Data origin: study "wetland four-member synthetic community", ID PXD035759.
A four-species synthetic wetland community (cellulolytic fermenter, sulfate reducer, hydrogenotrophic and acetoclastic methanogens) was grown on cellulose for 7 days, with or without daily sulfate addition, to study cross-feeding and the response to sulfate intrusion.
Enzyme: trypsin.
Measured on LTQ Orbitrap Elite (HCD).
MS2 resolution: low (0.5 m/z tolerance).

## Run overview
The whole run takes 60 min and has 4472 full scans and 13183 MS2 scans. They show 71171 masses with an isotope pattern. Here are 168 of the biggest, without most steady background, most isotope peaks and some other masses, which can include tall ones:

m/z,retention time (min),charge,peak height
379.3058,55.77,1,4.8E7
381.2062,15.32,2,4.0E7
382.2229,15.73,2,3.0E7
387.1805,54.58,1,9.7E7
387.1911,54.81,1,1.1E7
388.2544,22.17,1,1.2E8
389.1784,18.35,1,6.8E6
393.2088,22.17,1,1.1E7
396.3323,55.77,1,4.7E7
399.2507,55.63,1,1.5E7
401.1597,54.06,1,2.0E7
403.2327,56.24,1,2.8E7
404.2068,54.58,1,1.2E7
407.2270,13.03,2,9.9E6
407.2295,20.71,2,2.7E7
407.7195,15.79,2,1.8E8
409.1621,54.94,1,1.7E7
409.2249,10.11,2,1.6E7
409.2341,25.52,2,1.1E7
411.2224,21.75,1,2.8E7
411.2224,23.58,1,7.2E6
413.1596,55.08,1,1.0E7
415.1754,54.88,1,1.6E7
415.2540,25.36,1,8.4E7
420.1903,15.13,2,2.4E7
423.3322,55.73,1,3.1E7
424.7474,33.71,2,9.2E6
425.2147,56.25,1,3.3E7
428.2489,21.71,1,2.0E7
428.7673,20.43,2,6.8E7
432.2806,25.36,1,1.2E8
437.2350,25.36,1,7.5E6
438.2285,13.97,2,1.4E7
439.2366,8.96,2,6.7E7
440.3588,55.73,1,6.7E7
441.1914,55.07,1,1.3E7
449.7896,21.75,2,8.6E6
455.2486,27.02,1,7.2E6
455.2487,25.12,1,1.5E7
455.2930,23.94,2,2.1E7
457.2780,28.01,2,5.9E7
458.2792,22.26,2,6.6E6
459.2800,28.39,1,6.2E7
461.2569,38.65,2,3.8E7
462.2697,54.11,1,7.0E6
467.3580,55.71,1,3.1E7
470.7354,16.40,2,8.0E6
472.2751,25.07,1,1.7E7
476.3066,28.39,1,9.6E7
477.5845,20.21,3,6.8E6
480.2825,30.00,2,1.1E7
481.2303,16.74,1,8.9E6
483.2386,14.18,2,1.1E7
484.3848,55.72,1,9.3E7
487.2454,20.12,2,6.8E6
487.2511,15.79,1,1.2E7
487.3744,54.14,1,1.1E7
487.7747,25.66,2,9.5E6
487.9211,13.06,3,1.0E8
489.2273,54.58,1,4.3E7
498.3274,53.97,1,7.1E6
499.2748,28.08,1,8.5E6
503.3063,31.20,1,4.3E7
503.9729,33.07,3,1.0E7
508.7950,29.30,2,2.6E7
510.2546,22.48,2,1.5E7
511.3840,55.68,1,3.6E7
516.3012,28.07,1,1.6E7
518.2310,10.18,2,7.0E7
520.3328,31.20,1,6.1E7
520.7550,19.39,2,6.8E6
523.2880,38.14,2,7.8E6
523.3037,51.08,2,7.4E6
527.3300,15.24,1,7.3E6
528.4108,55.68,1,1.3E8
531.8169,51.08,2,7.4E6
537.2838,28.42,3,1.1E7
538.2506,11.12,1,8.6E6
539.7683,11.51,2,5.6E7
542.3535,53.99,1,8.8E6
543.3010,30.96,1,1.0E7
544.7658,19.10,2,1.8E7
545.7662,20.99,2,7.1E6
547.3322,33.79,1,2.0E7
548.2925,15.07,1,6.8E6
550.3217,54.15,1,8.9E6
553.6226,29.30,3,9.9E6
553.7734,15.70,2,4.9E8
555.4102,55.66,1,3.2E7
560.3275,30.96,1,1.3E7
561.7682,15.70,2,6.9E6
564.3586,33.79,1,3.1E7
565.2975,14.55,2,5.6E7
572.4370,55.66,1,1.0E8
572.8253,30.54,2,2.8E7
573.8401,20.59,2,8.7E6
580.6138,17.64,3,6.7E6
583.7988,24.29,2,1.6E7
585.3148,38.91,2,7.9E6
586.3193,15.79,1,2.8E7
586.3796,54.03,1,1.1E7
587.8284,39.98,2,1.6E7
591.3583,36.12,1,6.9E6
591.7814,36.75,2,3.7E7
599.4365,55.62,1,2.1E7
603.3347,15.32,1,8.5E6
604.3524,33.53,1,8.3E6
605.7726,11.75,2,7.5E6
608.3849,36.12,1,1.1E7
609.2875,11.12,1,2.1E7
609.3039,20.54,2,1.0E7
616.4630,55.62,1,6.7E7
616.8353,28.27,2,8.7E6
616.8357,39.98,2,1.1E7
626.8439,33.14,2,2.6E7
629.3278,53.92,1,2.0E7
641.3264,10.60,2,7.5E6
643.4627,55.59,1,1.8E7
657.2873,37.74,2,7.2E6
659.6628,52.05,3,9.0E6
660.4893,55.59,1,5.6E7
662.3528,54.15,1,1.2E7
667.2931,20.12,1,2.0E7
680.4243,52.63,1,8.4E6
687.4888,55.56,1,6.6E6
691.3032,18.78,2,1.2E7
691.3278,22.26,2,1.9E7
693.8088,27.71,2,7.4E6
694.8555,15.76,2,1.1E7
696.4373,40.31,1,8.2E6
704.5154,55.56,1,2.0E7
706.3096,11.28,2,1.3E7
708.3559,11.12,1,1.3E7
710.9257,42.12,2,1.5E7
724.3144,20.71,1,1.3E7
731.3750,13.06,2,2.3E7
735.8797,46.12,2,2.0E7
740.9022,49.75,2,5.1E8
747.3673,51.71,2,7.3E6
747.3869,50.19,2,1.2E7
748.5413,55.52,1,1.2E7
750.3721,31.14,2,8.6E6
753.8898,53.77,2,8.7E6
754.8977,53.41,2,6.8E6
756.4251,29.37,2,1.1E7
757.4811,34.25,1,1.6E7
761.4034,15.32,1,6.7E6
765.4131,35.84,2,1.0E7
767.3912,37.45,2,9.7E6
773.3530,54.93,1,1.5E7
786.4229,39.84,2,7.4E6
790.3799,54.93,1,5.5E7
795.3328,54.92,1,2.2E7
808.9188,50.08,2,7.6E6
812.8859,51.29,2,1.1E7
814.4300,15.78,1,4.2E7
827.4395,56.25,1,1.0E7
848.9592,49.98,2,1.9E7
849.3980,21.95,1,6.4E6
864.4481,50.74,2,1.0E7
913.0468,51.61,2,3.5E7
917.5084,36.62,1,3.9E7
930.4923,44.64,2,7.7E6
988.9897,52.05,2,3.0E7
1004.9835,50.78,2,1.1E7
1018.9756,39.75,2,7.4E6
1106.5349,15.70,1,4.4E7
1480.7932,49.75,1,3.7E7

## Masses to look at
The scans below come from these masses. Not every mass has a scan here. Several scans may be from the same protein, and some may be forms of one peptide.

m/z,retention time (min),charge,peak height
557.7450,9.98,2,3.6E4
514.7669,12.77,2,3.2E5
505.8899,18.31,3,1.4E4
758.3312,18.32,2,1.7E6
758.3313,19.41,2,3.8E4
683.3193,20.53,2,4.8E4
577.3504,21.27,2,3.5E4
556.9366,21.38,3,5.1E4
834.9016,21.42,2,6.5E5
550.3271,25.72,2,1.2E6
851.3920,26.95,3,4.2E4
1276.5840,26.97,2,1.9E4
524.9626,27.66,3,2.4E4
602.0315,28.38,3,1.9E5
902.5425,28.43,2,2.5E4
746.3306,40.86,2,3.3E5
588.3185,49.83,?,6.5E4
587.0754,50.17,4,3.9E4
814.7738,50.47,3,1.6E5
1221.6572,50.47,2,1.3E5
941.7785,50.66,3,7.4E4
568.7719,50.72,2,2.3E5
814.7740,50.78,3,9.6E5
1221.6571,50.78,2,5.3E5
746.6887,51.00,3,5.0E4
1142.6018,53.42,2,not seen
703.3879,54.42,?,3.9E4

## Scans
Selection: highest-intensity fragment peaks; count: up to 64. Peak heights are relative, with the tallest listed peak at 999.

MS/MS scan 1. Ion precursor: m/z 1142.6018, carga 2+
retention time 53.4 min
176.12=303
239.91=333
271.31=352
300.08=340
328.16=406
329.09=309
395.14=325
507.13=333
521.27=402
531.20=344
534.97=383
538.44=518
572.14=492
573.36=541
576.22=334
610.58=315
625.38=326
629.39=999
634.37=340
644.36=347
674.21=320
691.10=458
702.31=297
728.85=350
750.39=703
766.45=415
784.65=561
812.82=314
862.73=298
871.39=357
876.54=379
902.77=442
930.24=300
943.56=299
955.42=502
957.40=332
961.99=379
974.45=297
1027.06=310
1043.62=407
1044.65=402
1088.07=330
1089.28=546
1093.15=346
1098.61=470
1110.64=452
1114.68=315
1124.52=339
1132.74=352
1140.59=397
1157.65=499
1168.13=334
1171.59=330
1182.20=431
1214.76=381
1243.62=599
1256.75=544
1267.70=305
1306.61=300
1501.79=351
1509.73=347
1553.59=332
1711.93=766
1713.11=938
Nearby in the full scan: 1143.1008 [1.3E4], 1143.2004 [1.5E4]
Plausible peptides:
#1 SLGSNNPINMVNATIEGLAQLK (confidence 0.90)
From: Small ribosomal subunit protein uS5 (rpsE, B8I7Z6)
Interpreted peaks:
629.39: y6
1713.11: y16 isotope
1711.93: y16
1256.75: y12
573.36: b6
1157.65: y11
1043.62: y10
871.39: y8
1501.79: y14

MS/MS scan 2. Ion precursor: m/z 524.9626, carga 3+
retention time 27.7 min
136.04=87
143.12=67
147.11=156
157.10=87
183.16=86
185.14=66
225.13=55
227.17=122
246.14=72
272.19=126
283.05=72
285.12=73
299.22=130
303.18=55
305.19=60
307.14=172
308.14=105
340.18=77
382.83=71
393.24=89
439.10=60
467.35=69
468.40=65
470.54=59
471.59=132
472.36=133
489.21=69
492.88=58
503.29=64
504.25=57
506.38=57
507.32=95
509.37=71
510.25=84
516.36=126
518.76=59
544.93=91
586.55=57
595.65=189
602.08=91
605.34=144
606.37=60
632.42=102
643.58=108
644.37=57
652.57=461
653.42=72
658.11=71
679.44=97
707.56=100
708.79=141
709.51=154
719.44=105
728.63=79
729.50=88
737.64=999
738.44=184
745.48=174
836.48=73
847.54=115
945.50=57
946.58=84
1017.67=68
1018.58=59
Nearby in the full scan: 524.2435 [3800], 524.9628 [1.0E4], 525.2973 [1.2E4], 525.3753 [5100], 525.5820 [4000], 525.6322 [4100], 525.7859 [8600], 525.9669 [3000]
Plausible peptides:
#1 VGINTAAVKNPDFVK (confidence 0.99)
From: Imidazole glycerol phosphate synthase subunit HisF (hisF, F4BXD4, Methanothrix soehngenii)
Interpreted peaks:
737.64: y14++
652.57: y12++
595.65: y11++
147.11: y1
605.34: y5
708.79: y13++
847.54: y7
643.58: y12-H2O++
719.44: y6
544.93: y10++
393.24: y3
157.10: b2
946.58: y8
836.48: b9-H2O
246.14: y2
509.37: y9++
1017.67: y9
305.19: b7-H2O++
606.37: y5 isotope
303.18: y5++

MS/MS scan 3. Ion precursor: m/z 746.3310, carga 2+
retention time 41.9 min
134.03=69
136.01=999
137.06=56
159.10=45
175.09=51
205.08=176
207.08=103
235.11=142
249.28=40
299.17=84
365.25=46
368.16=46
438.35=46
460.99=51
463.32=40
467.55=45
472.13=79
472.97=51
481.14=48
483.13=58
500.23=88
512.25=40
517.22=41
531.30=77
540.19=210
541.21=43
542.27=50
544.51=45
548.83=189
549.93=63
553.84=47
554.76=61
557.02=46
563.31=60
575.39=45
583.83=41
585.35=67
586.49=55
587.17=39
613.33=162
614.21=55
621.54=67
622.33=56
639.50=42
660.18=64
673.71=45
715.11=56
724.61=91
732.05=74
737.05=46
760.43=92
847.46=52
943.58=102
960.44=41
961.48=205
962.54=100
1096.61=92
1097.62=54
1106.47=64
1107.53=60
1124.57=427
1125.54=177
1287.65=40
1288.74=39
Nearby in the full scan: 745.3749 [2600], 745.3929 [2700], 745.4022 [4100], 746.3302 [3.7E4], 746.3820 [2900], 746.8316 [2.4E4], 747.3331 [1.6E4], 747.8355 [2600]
Plausible peptides:
#1 FGTGHIFSNYYAD (confidence 0.99)
From: Probable pectate lyase C (Ccel_2243, B8I4T1)
Interpreted peaks:
136.01: imm. Y
1124.57: b10
961.48: b9
1125.54: b10 isotope
205.08: y2 or b2
613.33: b6
943.58: b9-H2O
962.54: b9 isotope
760.43: b7
1096.61: a10
500.23: b5
531.30: y4
134.03: y1
1106.47: b10-H2O
614.21: b6 isotope
847.46: b8
368.16: y3

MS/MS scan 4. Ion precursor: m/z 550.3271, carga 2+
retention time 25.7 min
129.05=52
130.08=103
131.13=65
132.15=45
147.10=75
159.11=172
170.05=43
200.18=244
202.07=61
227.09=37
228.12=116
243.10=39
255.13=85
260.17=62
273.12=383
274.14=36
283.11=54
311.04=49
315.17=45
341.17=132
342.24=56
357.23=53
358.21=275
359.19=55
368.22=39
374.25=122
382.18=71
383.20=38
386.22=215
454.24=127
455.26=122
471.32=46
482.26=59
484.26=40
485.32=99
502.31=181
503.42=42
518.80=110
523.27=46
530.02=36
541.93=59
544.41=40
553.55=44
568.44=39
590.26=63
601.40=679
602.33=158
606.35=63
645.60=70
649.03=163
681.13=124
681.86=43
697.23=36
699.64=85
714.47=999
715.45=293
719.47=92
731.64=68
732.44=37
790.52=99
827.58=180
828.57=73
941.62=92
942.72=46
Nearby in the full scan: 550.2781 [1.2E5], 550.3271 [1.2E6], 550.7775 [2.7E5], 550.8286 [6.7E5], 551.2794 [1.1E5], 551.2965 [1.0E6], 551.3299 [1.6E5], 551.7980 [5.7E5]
Plausible peptides:
#1 ASNIIVQNLK (confidence 0.99)
From: Probable pectate lyase C (Ccel_2243, B8I4T1)
Interpreted peaks:
714.47: y6
601.40: y5
273.12: b3
715.45: y6 isotope
358.21: a4
386.22: b4
502.31: y4
827.58: y7
159.11: b2
602.33: y5 isotope
374.25: y3
130.08: y1-NH3
485.32: y4-NH3
941.62: y8
255.13: b3-H2O
147.10: y1
828.57: y7 isotope
260.17: y2
482.26: b5-NH3
357.23: y3-NH3
129.05: y1-H2O
942.72: y8 isotope
503.42: y4 isotope
484.26: y4-H2O
243.10: y2-NH3
368.22: b4-H2O

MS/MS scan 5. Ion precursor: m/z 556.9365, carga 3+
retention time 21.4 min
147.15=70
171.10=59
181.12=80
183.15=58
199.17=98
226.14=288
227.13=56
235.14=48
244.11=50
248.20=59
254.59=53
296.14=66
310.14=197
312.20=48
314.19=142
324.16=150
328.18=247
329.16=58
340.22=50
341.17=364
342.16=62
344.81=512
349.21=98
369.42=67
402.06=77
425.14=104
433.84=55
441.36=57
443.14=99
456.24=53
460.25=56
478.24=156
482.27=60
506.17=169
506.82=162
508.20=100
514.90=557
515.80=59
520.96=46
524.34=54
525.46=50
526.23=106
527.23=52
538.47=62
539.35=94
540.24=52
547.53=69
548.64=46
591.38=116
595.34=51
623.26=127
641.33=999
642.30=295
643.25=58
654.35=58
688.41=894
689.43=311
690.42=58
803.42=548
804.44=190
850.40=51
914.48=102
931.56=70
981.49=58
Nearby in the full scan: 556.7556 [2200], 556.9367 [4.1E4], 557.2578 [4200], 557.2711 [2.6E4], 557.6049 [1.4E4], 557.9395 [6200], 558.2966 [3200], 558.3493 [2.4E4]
Plausible peptides:
#1 PTEPTDPQDPIETTK (confidence 0.99)
From: Probable pectate lyase C (Ccel_2243, B8I4T1)
Interpreted peaks:
641.33: b6
688.41: y6
514.90: y9++
803.42: y7
344.81: y6++
689.43: y6 isotope
642.30: b6 isotope
328.18: b3
310.14: b3-H2O
804.44: y7 isotope
478.24: y4
623.26: b6-H2O or y11++
591.38: y5
526.23: b5
425.14: b4
914.48: y8-NH3
508.20: b5-H2O
199.17: b2
349.21: y3
181.12: b2-H2O
147.15: y1
931.56: y8
296.14: y5++
248.20: y2
171.10: a2
981.49: b9
460.25: y4-H2O
433.84: b8++

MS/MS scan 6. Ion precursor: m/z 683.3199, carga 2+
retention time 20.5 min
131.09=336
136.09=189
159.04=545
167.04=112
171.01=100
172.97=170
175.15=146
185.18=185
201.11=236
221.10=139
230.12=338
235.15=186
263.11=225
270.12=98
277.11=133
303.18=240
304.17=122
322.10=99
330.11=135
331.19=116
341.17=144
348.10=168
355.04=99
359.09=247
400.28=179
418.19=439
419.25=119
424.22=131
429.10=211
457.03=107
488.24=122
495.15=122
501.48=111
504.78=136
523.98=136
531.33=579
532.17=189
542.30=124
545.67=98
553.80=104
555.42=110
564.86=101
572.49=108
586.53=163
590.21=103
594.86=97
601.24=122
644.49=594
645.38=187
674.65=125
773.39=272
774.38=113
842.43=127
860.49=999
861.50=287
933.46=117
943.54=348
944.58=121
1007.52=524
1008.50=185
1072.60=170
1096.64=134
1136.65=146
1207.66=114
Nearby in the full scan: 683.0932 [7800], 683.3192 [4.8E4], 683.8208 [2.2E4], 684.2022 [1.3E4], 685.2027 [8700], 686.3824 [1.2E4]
Plausible peptides:
#1 SAAEM(ox)SELLNQ(deam)R (confidence 0.60)
#2 SAAEM(ox)SELLN(deam)QR (confidence 0.35)
From: Probable pectate lyase C (Ccel_2243, B8I4T1)
Interpreted peaks for the leading candidate:
860.49: y7
644.49: y5
531.33: y4
159.04: b2
1007.52: y8
418.19: y3
230.12: b3
131.09: a2
861.50: y7 isotope
773.39: y6
359.09: b4
532.17: y4 isotope
645.38: y5 isotope
1008.50: y8 isotope
400.28: y3-H2O
1136.65: y9
175.15: y1
341.17: b4-H2O
842.43: y7-H2O
304.17: y2
488.24: b5-H2O
419.25: y3 isotope
1207.66: y10
774.38: y6 isotope

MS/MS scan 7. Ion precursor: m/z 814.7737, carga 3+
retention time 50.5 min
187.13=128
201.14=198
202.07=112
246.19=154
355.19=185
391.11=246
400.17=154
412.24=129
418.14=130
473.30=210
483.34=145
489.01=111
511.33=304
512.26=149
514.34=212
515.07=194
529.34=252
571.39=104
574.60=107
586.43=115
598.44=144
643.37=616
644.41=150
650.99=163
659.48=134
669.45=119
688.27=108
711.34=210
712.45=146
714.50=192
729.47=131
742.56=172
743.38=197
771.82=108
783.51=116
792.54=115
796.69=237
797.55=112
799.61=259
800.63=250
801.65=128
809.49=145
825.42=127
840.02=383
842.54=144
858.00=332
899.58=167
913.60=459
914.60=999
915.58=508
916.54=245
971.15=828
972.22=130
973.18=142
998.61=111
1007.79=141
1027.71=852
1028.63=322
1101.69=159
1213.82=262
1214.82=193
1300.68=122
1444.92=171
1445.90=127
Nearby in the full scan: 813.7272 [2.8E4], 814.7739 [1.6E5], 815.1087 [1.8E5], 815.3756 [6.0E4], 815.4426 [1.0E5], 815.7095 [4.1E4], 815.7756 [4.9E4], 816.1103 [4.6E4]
Plausible peptides:
#1 EVSNVSIIGVGSSGELDGVGLNIVK (confidence 0.99)
From: Probable pectate lyase C (Ccel_2243, B8I4T1)
Interpreted peaks:
914.60: y9
1027.71: y10
643.37: y6
915.58: y9 isotope
913.60: y19++
1028.63: y10 isotope
511.33: b5-H2O
1213.82: y12
799.61: y8
529.34: b5
514.34: y10++
473.30: y4
711.34: b7-H2O
201.14: a2
1214.82: y12 isotope
742.56: y7
1444.92: y15
899.58: b9
650.99: y13++
246.19: y2
644.41: y6 isotope
842.54: b8
598.44: b6-H2O or y12-H2O++
729.47: b7
412.24: b4-H2O
1445.90: y15 isotope
1300.68: y13
586.43: y5
998.61: b10

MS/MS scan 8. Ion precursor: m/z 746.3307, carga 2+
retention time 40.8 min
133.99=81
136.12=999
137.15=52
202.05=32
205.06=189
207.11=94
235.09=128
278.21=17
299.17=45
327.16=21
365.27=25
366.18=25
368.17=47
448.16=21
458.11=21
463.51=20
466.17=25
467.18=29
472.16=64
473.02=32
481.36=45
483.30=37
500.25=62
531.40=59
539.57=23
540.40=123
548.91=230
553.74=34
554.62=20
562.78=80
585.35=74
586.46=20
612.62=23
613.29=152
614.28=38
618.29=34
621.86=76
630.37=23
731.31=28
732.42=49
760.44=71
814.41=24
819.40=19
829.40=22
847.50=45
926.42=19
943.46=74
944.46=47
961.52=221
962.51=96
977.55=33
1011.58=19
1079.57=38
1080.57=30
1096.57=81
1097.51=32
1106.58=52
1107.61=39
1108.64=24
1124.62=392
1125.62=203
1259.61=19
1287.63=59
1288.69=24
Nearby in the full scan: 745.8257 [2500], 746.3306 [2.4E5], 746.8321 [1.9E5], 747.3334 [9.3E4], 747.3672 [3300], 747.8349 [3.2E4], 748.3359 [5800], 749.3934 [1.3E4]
Same precursor as scan 3. Shared peaks include scan 3's b6, b7, b8, b9, b10, y1, y3 and y4.
Plausible peptides:
#1 FGTGHIFSNYYAD (confidence 0.99)
From: Probable pectate lyase C (Ccel_2243, B8I4T1)
Interpreted peaks:
136.12: imm. Y
1124.62: b10
961.52: b9
1125.62: b10 isotope
205.06: y2 or b2
613.29: b6
962.51: b9 isotope
133.99: y1
1096.57: a10
943.46: b9-H2O
760.44: b7
500.25: b5
531.40: y4
1106.58: b10-H2O
368.17: y3
847.50: b8
614.28: b6 isotope
829.40: b8-H2O
278.21: a3

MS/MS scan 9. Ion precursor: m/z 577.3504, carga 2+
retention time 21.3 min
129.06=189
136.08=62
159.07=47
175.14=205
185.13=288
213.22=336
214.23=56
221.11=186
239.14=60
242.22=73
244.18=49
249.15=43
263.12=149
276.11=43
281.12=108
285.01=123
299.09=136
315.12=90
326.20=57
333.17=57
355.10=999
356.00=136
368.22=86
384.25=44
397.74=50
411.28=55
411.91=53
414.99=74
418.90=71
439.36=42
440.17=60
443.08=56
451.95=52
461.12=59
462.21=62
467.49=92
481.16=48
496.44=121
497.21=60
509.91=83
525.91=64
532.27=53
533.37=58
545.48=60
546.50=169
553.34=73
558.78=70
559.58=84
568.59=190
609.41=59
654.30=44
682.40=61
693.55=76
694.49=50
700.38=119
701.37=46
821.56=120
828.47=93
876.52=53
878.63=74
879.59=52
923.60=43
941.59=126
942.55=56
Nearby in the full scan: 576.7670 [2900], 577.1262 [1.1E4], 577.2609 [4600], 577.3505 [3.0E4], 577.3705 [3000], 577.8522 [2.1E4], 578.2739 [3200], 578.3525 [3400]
Plausible peptides:
#1 VLIKPAAQGTGV (confidence 0.99)
From: Small ribosomal subunit protein uS5 (rpsE, B8I7Z6)
Interpreted peaks:
213.22: b2
185.13: a2
175.14: y2
568.59: p-H2O++
941.59: y10
821.56: b8
700.38: y8
828.47: y9
315.12: y4-H2O
693.55: b7
878.63: b9
682.40: y8-H2O
461.12: y5
533.37: b5-H2O
326.20: b3
333.17: y4
942.55: y10 isotope
532.27: y6
879.59: b9 isotope
701.37: y8 isotope
276.11: y3
923.60: y10-H2O

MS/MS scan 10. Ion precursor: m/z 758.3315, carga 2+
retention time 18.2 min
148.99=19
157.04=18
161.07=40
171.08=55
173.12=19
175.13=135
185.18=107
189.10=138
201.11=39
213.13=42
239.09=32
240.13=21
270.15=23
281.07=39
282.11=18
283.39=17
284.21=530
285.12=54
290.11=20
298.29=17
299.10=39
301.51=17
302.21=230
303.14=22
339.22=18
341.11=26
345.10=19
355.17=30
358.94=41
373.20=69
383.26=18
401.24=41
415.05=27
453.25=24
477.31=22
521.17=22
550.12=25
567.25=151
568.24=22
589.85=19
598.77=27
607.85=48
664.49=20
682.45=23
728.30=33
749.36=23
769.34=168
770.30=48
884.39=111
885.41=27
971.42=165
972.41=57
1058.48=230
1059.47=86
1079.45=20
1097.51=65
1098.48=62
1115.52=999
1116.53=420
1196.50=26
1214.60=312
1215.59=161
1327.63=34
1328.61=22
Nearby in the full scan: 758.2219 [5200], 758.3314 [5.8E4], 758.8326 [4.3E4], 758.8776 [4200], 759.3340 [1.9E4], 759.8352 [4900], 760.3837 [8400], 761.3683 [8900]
Plausible peptides:
#1 TSLVGSSDSDNYDR (confidence 0.99)
From: Probable pectate lyase C (Ccel_2243, B8I4T1)
Interpreted peaks:
1115.52: y10
284.21: b3-H2O
1116.53: y10 isotope
1214.60: y11
1058.48: y9
302.21: b3
769.34: y6
971.42: y8
1215.59: y11 isotope
567.25: y4
189.10: b2
175.13: y1
884.39: y7
1059.47: y9 isotope
373.20: a4
1097.51: y10-H2O
972.41: y8 isotope
171.08: b2-H2O
607.85: y11++
770.30: y6 isotope
401.24: b4
161.07: a2
1327.63: y12
885.41: y7 isotope
598.77: y11-H2O++
1196.50: y11-H2O
453.25: y3
749.36: p-H2O++
682.45: y5
568.24: y4 isotope
1328.61: y12 isotope
290.11: y2
383.26: b4-H2O

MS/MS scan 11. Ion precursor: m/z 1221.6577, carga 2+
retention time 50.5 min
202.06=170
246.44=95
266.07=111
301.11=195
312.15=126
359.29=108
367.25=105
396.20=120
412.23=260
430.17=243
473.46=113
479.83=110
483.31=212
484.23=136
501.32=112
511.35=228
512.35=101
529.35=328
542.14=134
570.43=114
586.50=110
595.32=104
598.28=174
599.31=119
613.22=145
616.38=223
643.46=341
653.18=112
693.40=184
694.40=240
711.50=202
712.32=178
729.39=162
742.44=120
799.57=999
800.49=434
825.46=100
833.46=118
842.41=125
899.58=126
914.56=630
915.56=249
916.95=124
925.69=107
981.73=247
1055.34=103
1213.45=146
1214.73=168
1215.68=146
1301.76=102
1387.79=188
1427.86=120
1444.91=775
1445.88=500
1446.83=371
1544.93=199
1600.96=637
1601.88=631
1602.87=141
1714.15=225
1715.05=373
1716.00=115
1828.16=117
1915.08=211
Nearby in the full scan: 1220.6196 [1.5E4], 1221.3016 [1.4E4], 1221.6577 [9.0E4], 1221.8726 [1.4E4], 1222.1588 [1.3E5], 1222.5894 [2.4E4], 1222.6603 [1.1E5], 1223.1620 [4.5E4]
Same neutral mass as scan 7, at another charge and at about the same time. The peaks in common include scan 7's y2, y4, y5, y6, y7, y8, y9 and y15.
Plausible peptides:
#1 EVSNVSIIGVGSSGELDGVGLNIVK (confidence 0.99)
From: Probable pectate lyase C (Ccel_2243, B8I4T1)
Interpreted peaks:
799.57: y8
1444.91: y15
1600.96: y17
1601.88: y17 isotope
914.56: y9
1445.88: y15 isotope
800.49: y8 isotope
643.46: y6
529.35: b5
412.23: b4-H2O
915.56: y9 isotope
981.73: b10-NH3
430.17: b4
694.40: y14++
511.35: b5-H2O
1714.15: y18
616.38: b6
711.50: b7-H2O
1387.79: y14
598.28: b6-H2O
729.39: b7
899.58: b9
842.41: b8
742.44: y7
1427.86: y15-NH3
473.46: y4
501.32: a5
586.50: y5
359.29: y3
1055.34: y22-H2O++
825.46: b8-NH3
246.44: y2

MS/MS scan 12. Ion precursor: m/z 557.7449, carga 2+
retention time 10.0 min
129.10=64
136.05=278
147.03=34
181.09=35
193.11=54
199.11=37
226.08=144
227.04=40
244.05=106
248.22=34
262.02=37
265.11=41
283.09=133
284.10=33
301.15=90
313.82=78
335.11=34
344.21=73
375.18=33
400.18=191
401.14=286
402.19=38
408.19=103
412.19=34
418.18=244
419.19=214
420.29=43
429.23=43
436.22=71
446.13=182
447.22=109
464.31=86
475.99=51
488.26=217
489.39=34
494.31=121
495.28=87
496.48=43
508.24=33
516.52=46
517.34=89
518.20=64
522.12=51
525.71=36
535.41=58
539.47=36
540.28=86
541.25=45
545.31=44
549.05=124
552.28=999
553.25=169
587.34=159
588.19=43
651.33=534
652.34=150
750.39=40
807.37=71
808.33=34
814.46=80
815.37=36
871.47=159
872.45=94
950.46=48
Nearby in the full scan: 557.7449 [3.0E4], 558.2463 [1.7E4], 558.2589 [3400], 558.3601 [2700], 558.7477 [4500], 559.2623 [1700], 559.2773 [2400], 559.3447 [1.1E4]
Plausible peptides:
#1 ENGYVGSGM(ox)GK (confidence 0.99)
From: Small ribosomal subunit protein uS5 (rpsE, B8I7Z6)
Interpreted peaks:
552.28: y6
651.33: y7
136.05: imm. Y
446.13: b4-H2O
553.25: y6 isotope
871.47: y9
652.34: y7 isotope
226.08: b2-H2O
283.09: b3-H2O
549.05: p-H2O++
244.05: b2
408.19: y4
872.45: y9 isotope
301.15: b3
495.28: y5
464.31: b4
814.46: y8
129.10: y1-H2O
950.46: b10-H2O
545.31: b5-H2O
815.37: y8 isotope
147.03: y1
248.22: y5++

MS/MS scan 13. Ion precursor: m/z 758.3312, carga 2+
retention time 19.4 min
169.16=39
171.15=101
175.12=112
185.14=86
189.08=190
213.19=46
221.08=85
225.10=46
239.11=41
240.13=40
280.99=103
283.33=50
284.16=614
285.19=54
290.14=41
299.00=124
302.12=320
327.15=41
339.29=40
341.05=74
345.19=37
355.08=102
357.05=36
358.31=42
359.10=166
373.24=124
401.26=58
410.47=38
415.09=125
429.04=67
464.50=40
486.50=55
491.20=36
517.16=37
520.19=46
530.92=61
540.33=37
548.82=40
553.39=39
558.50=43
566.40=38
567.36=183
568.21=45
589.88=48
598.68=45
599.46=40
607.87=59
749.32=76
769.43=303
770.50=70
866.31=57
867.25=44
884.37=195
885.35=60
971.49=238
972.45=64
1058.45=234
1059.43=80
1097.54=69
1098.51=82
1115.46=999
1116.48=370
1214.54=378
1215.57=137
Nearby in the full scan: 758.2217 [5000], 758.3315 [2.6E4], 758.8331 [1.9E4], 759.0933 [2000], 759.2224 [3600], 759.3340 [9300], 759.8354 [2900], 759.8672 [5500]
The same precursor as scan 10. The peaks in common include that scan's y4, y6, y7, y8, y9, y10, y11 and y11++.
Plausible peptides:
#1 TSLVGSSDSDNYDR (confidence 0.99)
From: Probable pectate lyase C (Ccel_2243, B8I4T1)
Interpreted peaks:
1115.46: y10
284.16: b3-H2O
1214.54: y11
1116.48: y10 isotope
302.12: b3
769.43: y6
971.49: y8
1058.45: y9
884.37: y7
189.08: b2
567.36: y4
1215.57: y11 isotope
373.24: a4
175.12: y1
171.15: b2-H2O
1098.51: y10-NH3
1059.43: y9 isotope
749.32: p-H2O++
770.50: y6 isotope
1097.54: y10-H2O
972.45: y8 isotope
885.35: y7 isotope
607.87: y11++
401.26: b4
866.31: y7-H2O
568.21: y4 isotope
290.14: y2

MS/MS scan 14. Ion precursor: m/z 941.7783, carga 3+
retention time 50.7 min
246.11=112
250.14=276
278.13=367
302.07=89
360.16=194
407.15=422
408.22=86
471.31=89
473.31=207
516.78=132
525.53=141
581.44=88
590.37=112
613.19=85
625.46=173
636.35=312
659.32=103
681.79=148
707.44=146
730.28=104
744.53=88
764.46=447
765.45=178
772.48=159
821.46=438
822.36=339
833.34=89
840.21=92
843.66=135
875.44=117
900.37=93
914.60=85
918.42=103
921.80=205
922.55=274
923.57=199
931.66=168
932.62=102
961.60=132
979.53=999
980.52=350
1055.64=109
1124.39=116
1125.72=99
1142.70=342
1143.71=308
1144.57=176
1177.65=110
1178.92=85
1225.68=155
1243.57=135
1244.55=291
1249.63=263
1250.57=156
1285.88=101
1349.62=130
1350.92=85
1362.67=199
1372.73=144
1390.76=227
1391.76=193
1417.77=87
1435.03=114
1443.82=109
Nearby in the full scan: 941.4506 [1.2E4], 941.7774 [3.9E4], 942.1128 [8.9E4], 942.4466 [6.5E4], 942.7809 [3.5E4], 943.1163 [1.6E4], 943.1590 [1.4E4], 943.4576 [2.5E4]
Plausible peptides: none found

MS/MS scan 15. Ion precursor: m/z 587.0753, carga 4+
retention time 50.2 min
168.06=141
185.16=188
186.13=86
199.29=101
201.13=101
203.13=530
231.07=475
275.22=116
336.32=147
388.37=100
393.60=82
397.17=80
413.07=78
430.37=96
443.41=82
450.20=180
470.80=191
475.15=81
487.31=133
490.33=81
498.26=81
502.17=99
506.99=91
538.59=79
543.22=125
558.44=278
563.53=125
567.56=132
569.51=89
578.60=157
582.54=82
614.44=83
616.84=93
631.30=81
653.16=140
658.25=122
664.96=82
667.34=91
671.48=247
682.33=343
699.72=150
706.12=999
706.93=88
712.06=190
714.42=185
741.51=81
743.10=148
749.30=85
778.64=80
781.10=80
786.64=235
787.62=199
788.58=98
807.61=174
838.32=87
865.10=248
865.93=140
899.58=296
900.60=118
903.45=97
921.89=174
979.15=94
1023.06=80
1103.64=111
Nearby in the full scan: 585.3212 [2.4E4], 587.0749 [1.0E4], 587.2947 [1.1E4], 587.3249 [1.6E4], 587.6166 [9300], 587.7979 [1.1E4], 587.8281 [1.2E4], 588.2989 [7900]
Plausible peptides:
#1 TEASDLDSDKAVTILDLAVLKK (confidence 0.99)
From: Probable pectate lyase C (Ccel_2243, B8I4T1)
Interpreted peaks:
706.12: y20+++ or y13++
203.13: a2
231.07: b2
682.33: y19+++
899.58: y8
558.44: y5
865.10: y16++
671.48: y6
786.64: y7
807.61: y15++
336.32: y6++
487.31: y4
567.56: b11++
658.25: b13-H2O++
900.60: y8 isotope
275.22: y2
388.37: y3
979.15: y18++
616.84: b12++
506.99: y9++
667.34: b13++
1023.06: y19++
538.59: y15+++

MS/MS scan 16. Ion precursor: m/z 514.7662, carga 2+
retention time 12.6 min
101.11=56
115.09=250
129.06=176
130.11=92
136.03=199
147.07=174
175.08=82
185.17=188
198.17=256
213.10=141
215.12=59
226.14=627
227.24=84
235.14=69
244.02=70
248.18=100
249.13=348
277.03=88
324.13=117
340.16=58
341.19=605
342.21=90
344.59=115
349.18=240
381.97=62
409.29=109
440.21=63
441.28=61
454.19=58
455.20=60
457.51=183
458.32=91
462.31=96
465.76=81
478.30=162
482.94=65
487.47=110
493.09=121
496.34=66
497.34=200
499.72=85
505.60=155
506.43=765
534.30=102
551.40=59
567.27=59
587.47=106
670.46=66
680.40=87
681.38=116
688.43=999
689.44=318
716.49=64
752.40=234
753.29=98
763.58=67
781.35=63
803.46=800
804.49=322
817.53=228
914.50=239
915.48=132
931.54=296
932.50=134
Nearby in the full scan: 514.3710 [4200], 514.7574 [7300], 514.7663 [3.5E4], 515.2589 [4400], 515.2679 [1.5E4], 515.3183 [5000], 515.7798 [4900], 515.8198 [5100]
Relative to scan 5, this peptide measures about 640.27 Da lighter. The peaks in common include scan 5's y1, y2, y3, y4, y6, y7 and y8. Moved by the same mass: that scan's b9 to 341.19 (b3 here).
Plausible peptides:
#1 PQDPIETTK (confidence 0.99)
From: Probable pectate lyase C (Ccel_2243, B8I4T1)
Interpreted peaks:
688.43: y6
803.46: y7
226.14: b2
341.19: b3
804.49: y7 isotope
689.44: y6 isotope
931.54: y8
198.17: a2
349.18: y3
914.50: y8-NH3
129.06: y1-H2O
147.07: y1
478.30: y4
932.50: y8 isotope
915.48: y8-NH3 isotope
324.13: b3-NH3
534.30: b5-NH3
248.18: y2
680.40: b6
670.46: y6-H2O
781.35: b7
551.40: b5

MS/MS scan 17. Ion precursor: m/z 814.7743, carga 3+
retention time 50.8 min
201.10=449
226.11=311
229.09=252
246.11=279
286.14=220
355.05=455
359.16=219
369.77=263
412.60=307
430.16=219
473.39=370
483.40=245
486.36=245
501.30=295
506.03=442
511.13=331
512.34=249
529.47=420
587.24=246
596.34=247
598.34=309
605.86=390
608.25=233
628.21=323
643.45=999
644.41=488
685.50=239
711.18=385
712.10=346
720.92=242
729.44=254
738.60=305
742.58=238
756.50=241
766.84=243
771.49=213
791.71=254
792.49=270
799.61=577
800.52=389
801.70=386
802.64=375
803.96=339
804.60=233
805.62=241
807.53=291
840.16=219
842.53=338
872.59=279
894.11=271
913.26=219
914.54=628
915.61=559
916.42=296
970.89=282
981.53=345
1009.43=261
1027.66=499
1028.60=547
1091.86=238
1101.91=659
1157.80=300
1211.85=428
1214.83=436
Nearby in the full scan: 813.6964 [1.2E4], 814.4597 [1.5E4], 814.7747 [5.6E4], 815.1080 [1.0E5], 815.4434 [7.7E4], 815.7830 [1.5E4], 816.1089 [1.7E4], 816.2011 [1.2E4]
The same neutral mass as scan 11, at another charge and at about the same time. Shared peaks include that scan's b7, b8, y2, y4, y6, y7, y8 and y9.
Plausible peptides:
#1 EVSNVSIIGVGSSGELDGVGLNIVK (confidence 0.99)
From: Probable pectate lyase C (Ccel_2243, B8I4T1)
Interpreted peaks:
643.45: y6
914.54: y9
799.61: y8
1027.66: y10
644.41: y6 isotope
201.10: a2
529.47: b5
473.39: y4
842.53: b8
501.30: a5
246.11: y2
729.44: b7
229.09: b2
685.50: y14-H2O++
742.58: y7
430.16: b4

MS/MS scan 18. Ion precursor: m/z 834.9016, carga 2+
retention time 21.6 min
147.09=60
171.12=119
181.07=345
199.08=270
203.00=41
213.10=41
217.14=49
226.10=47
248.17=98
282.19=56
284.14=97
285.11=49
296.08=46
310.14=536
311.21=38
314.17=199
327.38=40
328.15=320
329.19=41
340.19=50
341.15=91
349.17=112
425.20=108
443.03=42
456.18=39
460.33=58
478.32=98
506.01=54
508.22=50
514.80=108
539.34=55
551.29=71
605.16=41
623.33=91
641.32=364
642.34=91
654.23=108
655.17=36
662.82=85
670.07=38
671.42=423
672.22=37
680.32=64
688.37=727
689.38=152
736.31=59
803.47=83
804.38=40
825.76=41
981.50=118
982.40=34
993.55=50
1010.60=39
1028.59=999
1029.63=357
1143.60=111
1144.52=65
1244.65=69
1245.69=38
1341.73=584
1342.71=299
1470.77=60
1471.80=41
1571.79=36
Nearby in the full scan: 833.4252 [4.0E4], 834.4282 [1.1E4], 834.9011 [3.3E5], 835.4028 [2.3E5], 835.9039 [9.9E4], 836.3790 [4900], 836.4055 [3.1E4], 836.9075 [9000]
The same neutral mass as scan 5, in a different charge state and at about the same time. Recurring here: scan 5's b9, y1, y2, y3, y4, y6, y7 and y9++.
Plausible peptides:
#1 PTEPTDPQDPIETTK (confidence 0.99)
From: Probable pectate lyase C (Ccel_2243, B8I4T1)
Interpreted peaks:
1028.59: y9
688.37: y6
1341.73: y12
310.14: b3-H2O
671.42: y12++ or y6-NH3
641.32: b6
1029.63: y9 isotope
181.07: b2-H2O
328.15: b3
1342.71: y12 isotope
199.08: b2
689.38: y6 isotope
171.12: a2
981.50: b9
349.17: y3
1143.60: y10
514.80: y9++
425.20: b4
248.17: y2
478.32: y4
623.33: b6-H2O
642.34: b6 isotope
662.82: y12-H2O++ or y12-NH3++
803.47: y7
1244.65: y11
1144.52: y10 isotope
147.09: y1
1470.77: y13
460.33: y4-H2O
508.22: b5-H2O
1471.80: y13 isotope
804.38: y7 isotope
1010.60: y9-H2O
1245.69: y11 isotope
1571.79: y14
982.40: b9 isotope

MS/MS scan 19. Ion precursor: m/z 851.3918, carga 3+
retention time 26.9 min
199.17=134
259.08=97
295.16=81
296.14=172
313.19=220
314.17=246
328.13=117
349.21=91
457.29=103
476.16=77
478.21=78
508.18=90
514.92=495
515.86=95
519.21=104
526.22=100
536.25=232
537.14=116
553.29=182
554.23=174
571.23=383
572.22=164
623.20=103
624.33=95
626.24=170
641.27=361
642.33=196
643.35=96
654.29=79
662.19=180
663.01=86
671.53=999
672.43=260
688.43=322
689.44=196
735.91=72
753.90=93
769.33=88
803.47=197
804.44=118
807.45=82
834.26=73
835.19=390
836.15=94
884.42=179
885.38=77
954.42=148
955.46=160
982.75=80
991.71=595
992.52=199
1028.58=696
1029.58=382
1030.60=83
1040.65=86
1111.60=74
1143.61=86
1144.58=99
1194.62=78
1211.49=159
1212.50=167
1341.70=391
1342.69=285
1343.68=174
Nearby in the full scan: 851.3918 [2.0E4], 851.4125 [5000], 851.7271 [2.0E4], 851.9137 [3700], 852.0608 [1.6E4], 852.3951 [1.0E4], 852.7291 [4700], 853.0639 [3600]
Against scan 18, this peptide measures about 883.36 Da heavier. Shared peaks include that scan's y3, y4, y6, y7, y9, y9++, y10 and y12. Moved by the same mass: that scan's b3 to 1211.49 (b12 here).
Plausible peptides:
#1 GSNPTNPTDPTEPTDPQDPIETTK (confidence 0.99)
From: Probable pectate lyase C (Ccel_2243, B8I4T1)
Interpreted peaks:
671.53: y12++
1028.58: y9
991.71: y18++
514.92: y9++
1341.70: y12
835.19: y15++
571.23: b6
1029.58: y9 isotope
688.43: y6
1342.69: y12 isotope
803.47: y7
553.29: b6-H2O
884.42: b9
572.22: b6 isotope
1211.49: b12
804.44: y7 isotope
457.29: b5
259.08: b3
753.90: b15-H2O++
349.21: y3
769.33: b8
1143.61: y10
478.21: y4
885.38: b9 isotope
735.91: y13++

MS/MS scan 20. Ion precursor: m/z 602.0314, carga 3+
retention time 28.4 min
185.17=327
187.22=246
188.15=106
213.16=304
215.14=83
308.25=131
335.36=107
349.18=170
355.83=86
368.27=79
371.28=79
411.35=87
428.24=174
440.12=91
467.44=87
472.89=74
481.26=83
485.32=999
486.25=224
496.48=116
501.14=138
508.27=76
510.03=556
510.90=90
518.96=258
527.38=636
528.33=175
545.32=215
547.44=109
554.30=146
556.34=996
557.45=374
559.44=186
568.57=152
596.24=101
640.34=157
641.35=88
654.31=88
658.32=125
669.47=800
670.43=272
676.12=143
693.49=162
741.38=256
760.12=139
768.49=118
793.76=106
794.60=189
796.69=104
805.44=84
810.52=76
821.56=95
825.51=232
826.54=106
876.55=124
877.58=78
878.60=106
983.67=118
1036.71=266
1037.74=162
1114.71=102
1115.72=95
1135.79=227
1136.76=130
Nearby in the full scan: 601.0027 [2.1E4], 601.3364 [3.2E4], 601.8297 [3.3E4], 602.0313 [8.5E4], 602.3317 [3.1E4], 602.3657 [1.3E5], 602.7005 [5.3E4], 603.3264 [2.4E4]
Compared with scan 9, the neutral mass is about 650.39 Da heavier. Recurring here: that scan's b2, b7, b8 and b9. Moved by the same mass: that scan's y2 to 825.51 (y9 here), y4 to 983.67 (y11 here).
Plausible peptides:
#1 VLIKPAAQGTGVIAGGPVR (confidence 0.99)
From: Small ribosomal subunit protein uS5 (rpsE, B8I7Z6)
Interpreted peaks:
485.32: y5
556.34: y6
669.47: y7
510.03: b11-H2O++
557.45: y6 isotope
185.17: a2
213.16: b2
670.43: y7 isotope
1036.71: b11
518.96: b11++
825.51: y9
1135.79: b12
486.25: y5 isotope
559.44: b12-H2O++
428.24: y4
1037.74: b11 isotope
693.49: b7
568.57: b12++
676.12: y15++
308.25: b3-H2O
1136.76: b12 isotope
768.49: y8
983.67: y11
547.44: y12-H2O++
335.36: y7++
878.60: b9
826.54: y9 isotope
796.69: y17++
596.24: p-H2O+++
821.56: b8
440.12: b9++
411.35: b8++ or y4-NH3
371.28: y3

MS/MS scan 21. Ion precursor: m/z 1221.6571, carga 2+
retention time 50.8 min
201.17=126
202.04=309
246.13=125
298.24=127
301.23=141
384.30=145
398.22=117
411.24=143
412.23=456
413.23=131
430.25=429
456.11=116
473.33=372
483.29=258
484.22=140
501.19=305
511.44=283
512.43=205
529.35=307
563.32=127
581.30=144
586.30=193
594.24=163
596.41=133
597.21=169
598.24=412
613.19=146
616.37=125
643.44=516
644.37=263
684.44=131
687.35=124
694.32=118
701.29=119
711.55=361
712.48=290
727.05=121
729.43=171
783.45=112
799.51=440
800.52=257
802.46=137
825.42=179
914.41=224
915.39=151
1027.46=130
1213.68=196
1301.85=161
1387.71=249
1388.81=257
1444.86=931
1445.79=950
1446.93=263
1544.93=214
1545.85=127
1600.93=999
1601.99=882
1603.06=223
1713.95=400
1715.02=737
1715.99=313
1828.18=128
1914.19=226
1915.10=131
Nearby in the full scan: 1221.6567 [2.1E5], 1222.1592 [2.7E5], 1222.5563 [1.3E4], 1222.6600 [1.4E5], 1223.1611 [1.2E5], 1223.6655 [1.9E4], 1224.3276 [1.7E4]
The same neutral mass as scan 7, at another charge and at about the same time. Recurring here: that scan's b7, y2, y4, y5, y6, y8, y12 and y15.
Plausible peptides:
#1 EVSNVSIIGVGSSGELDGVGLNIVK (confidence 0.99)
From: Probable pectate lyase C (Ccel_2243, B8I4T1)
Interpreted peaks:
1600.93: y17
1445.79: y15 isotope
1444.86: y15
1601.99: y17 isotope
643.44: y6
412.23: b4-H2O
799.51: y8
430.25: b4
598.24: b6-H2O
1713.95: y18
473.33: y4
529.35: b5
501.19: a5
644.37: y6 isotope
1388.81: y14 isotope
800.52: y8 isotope
1387.71: y14
1914.19: y20
914.41: y9 or y19++
1213.68: y12
586.30: y5
825.42: b8-NH3
729.43: b7
1915.10: y20 isotope
1027.46: y10 or a11
298.24: b3-H2O
201.17: a2
246.13: y2
616.37: b6
694.32: y14++

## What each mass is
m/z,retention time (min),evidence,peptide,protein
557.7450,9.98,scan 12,ENGYVGSGM(ox)GK,rpsE
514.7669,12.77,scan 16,PQDPIETTK,Probable pectate lyase C (B8I4T1)
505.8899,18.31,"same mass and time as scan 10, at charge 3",TSLVGSSDSDNYDR,Probable pectate lyase C (B8I4T1)
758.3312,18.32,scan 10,TSLVGSSDSDNYDR,Probable pectate lyase C (B8I4T1)
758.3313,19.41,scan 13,TSLVGSSDSDNYDR,Probable pectate lyase C (B8I4T1)
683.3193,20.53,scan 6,SAAEM(ox)SELLNQ(deam)R (site uncertain),Probable pectate lyase C (B8I4T1)
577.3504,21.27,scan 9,VLIKPAAQGTGV,rpsE
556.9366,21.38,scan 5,PTEPTDPQDPIETTK,Probable pectate lyase C (B8I4T1)
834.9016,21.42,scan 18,PTEPTDPQDPIETTK,Probable pectate lyase C (B8I4T1)
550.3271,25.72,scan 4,ASNIIVQNLK,Probable pectate lyase C (B8I4T1)
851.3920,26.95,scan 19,GSNPTNPTDPTEPTDPQDPIETTK,Probable pectate lyase C (B8I4T1)
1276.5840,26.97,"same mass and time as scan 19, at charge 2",GSNPTNPTDPTEPTDPQDPIETTK,Probable pectate lyase C (B8I4T1)
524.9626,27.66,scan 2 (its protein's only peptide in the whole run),VGINTAAVKNPDFVK,hisF (rests on one peptide)
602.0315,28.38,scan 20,VLIKPAAQGTGVIAGGPVR,rpsE
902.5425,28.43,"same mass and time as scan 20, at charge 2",VLIKPAAQGTGVIAGGPVR,rpsE
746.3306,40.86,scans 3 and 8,FGTGHIFSNYYAD,Probable pectate lyase C (B8I4T1)
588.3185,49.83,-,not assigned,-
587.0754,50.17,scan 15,TEASDLDSDKAVTILDLAVLKK,Probable pectate lyase C (B8I4T1)
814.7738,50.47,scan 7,EVSNVSIIGVGSSGELDGVGLNIVK,Probable pectate lyase C (B8I4T1)
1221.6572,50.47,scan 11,EVSNVSIIGVGSSGELDGVGLNIVK,Probable pectate lyase C (B8I4T1)
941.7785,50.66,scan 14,not assigned,-
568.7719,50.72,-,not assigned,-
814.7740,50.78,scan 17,EVSNVSIIGVGSSGELDGVGLNIVK,Probable pectate lyase C (B8I4T1)
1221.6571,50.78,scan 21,EVSNVSIIGVGSSGELDGVGLNIVK,Probable pectate lyase C (B8I4T1)
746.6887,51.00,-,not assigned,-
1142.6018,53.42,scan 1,SLGSNNPINMVNATIEGLAQLK,rpsE
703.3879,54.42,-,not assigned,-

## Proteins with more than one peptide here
- Scans 1, 9, 12 and 20: 4 peptides of Small ribosomal subunit protein uS5 (rpsE, B8I7Z6). These scans cover residues 43-53, 95-113 and 128-149 of its 167 residues.
- Scans 3, 4, 5, 6, 7, 8, 10, 11, 13, 15, 16, 17, 18, 19 and 21: 9 peptides of Probable pectate lyase C (Ccel_2243, B8I4T1). These scans cover residues 61-72, 99-133, 212-225, 246-258, 362-385 and 416-437 of its 462 residues.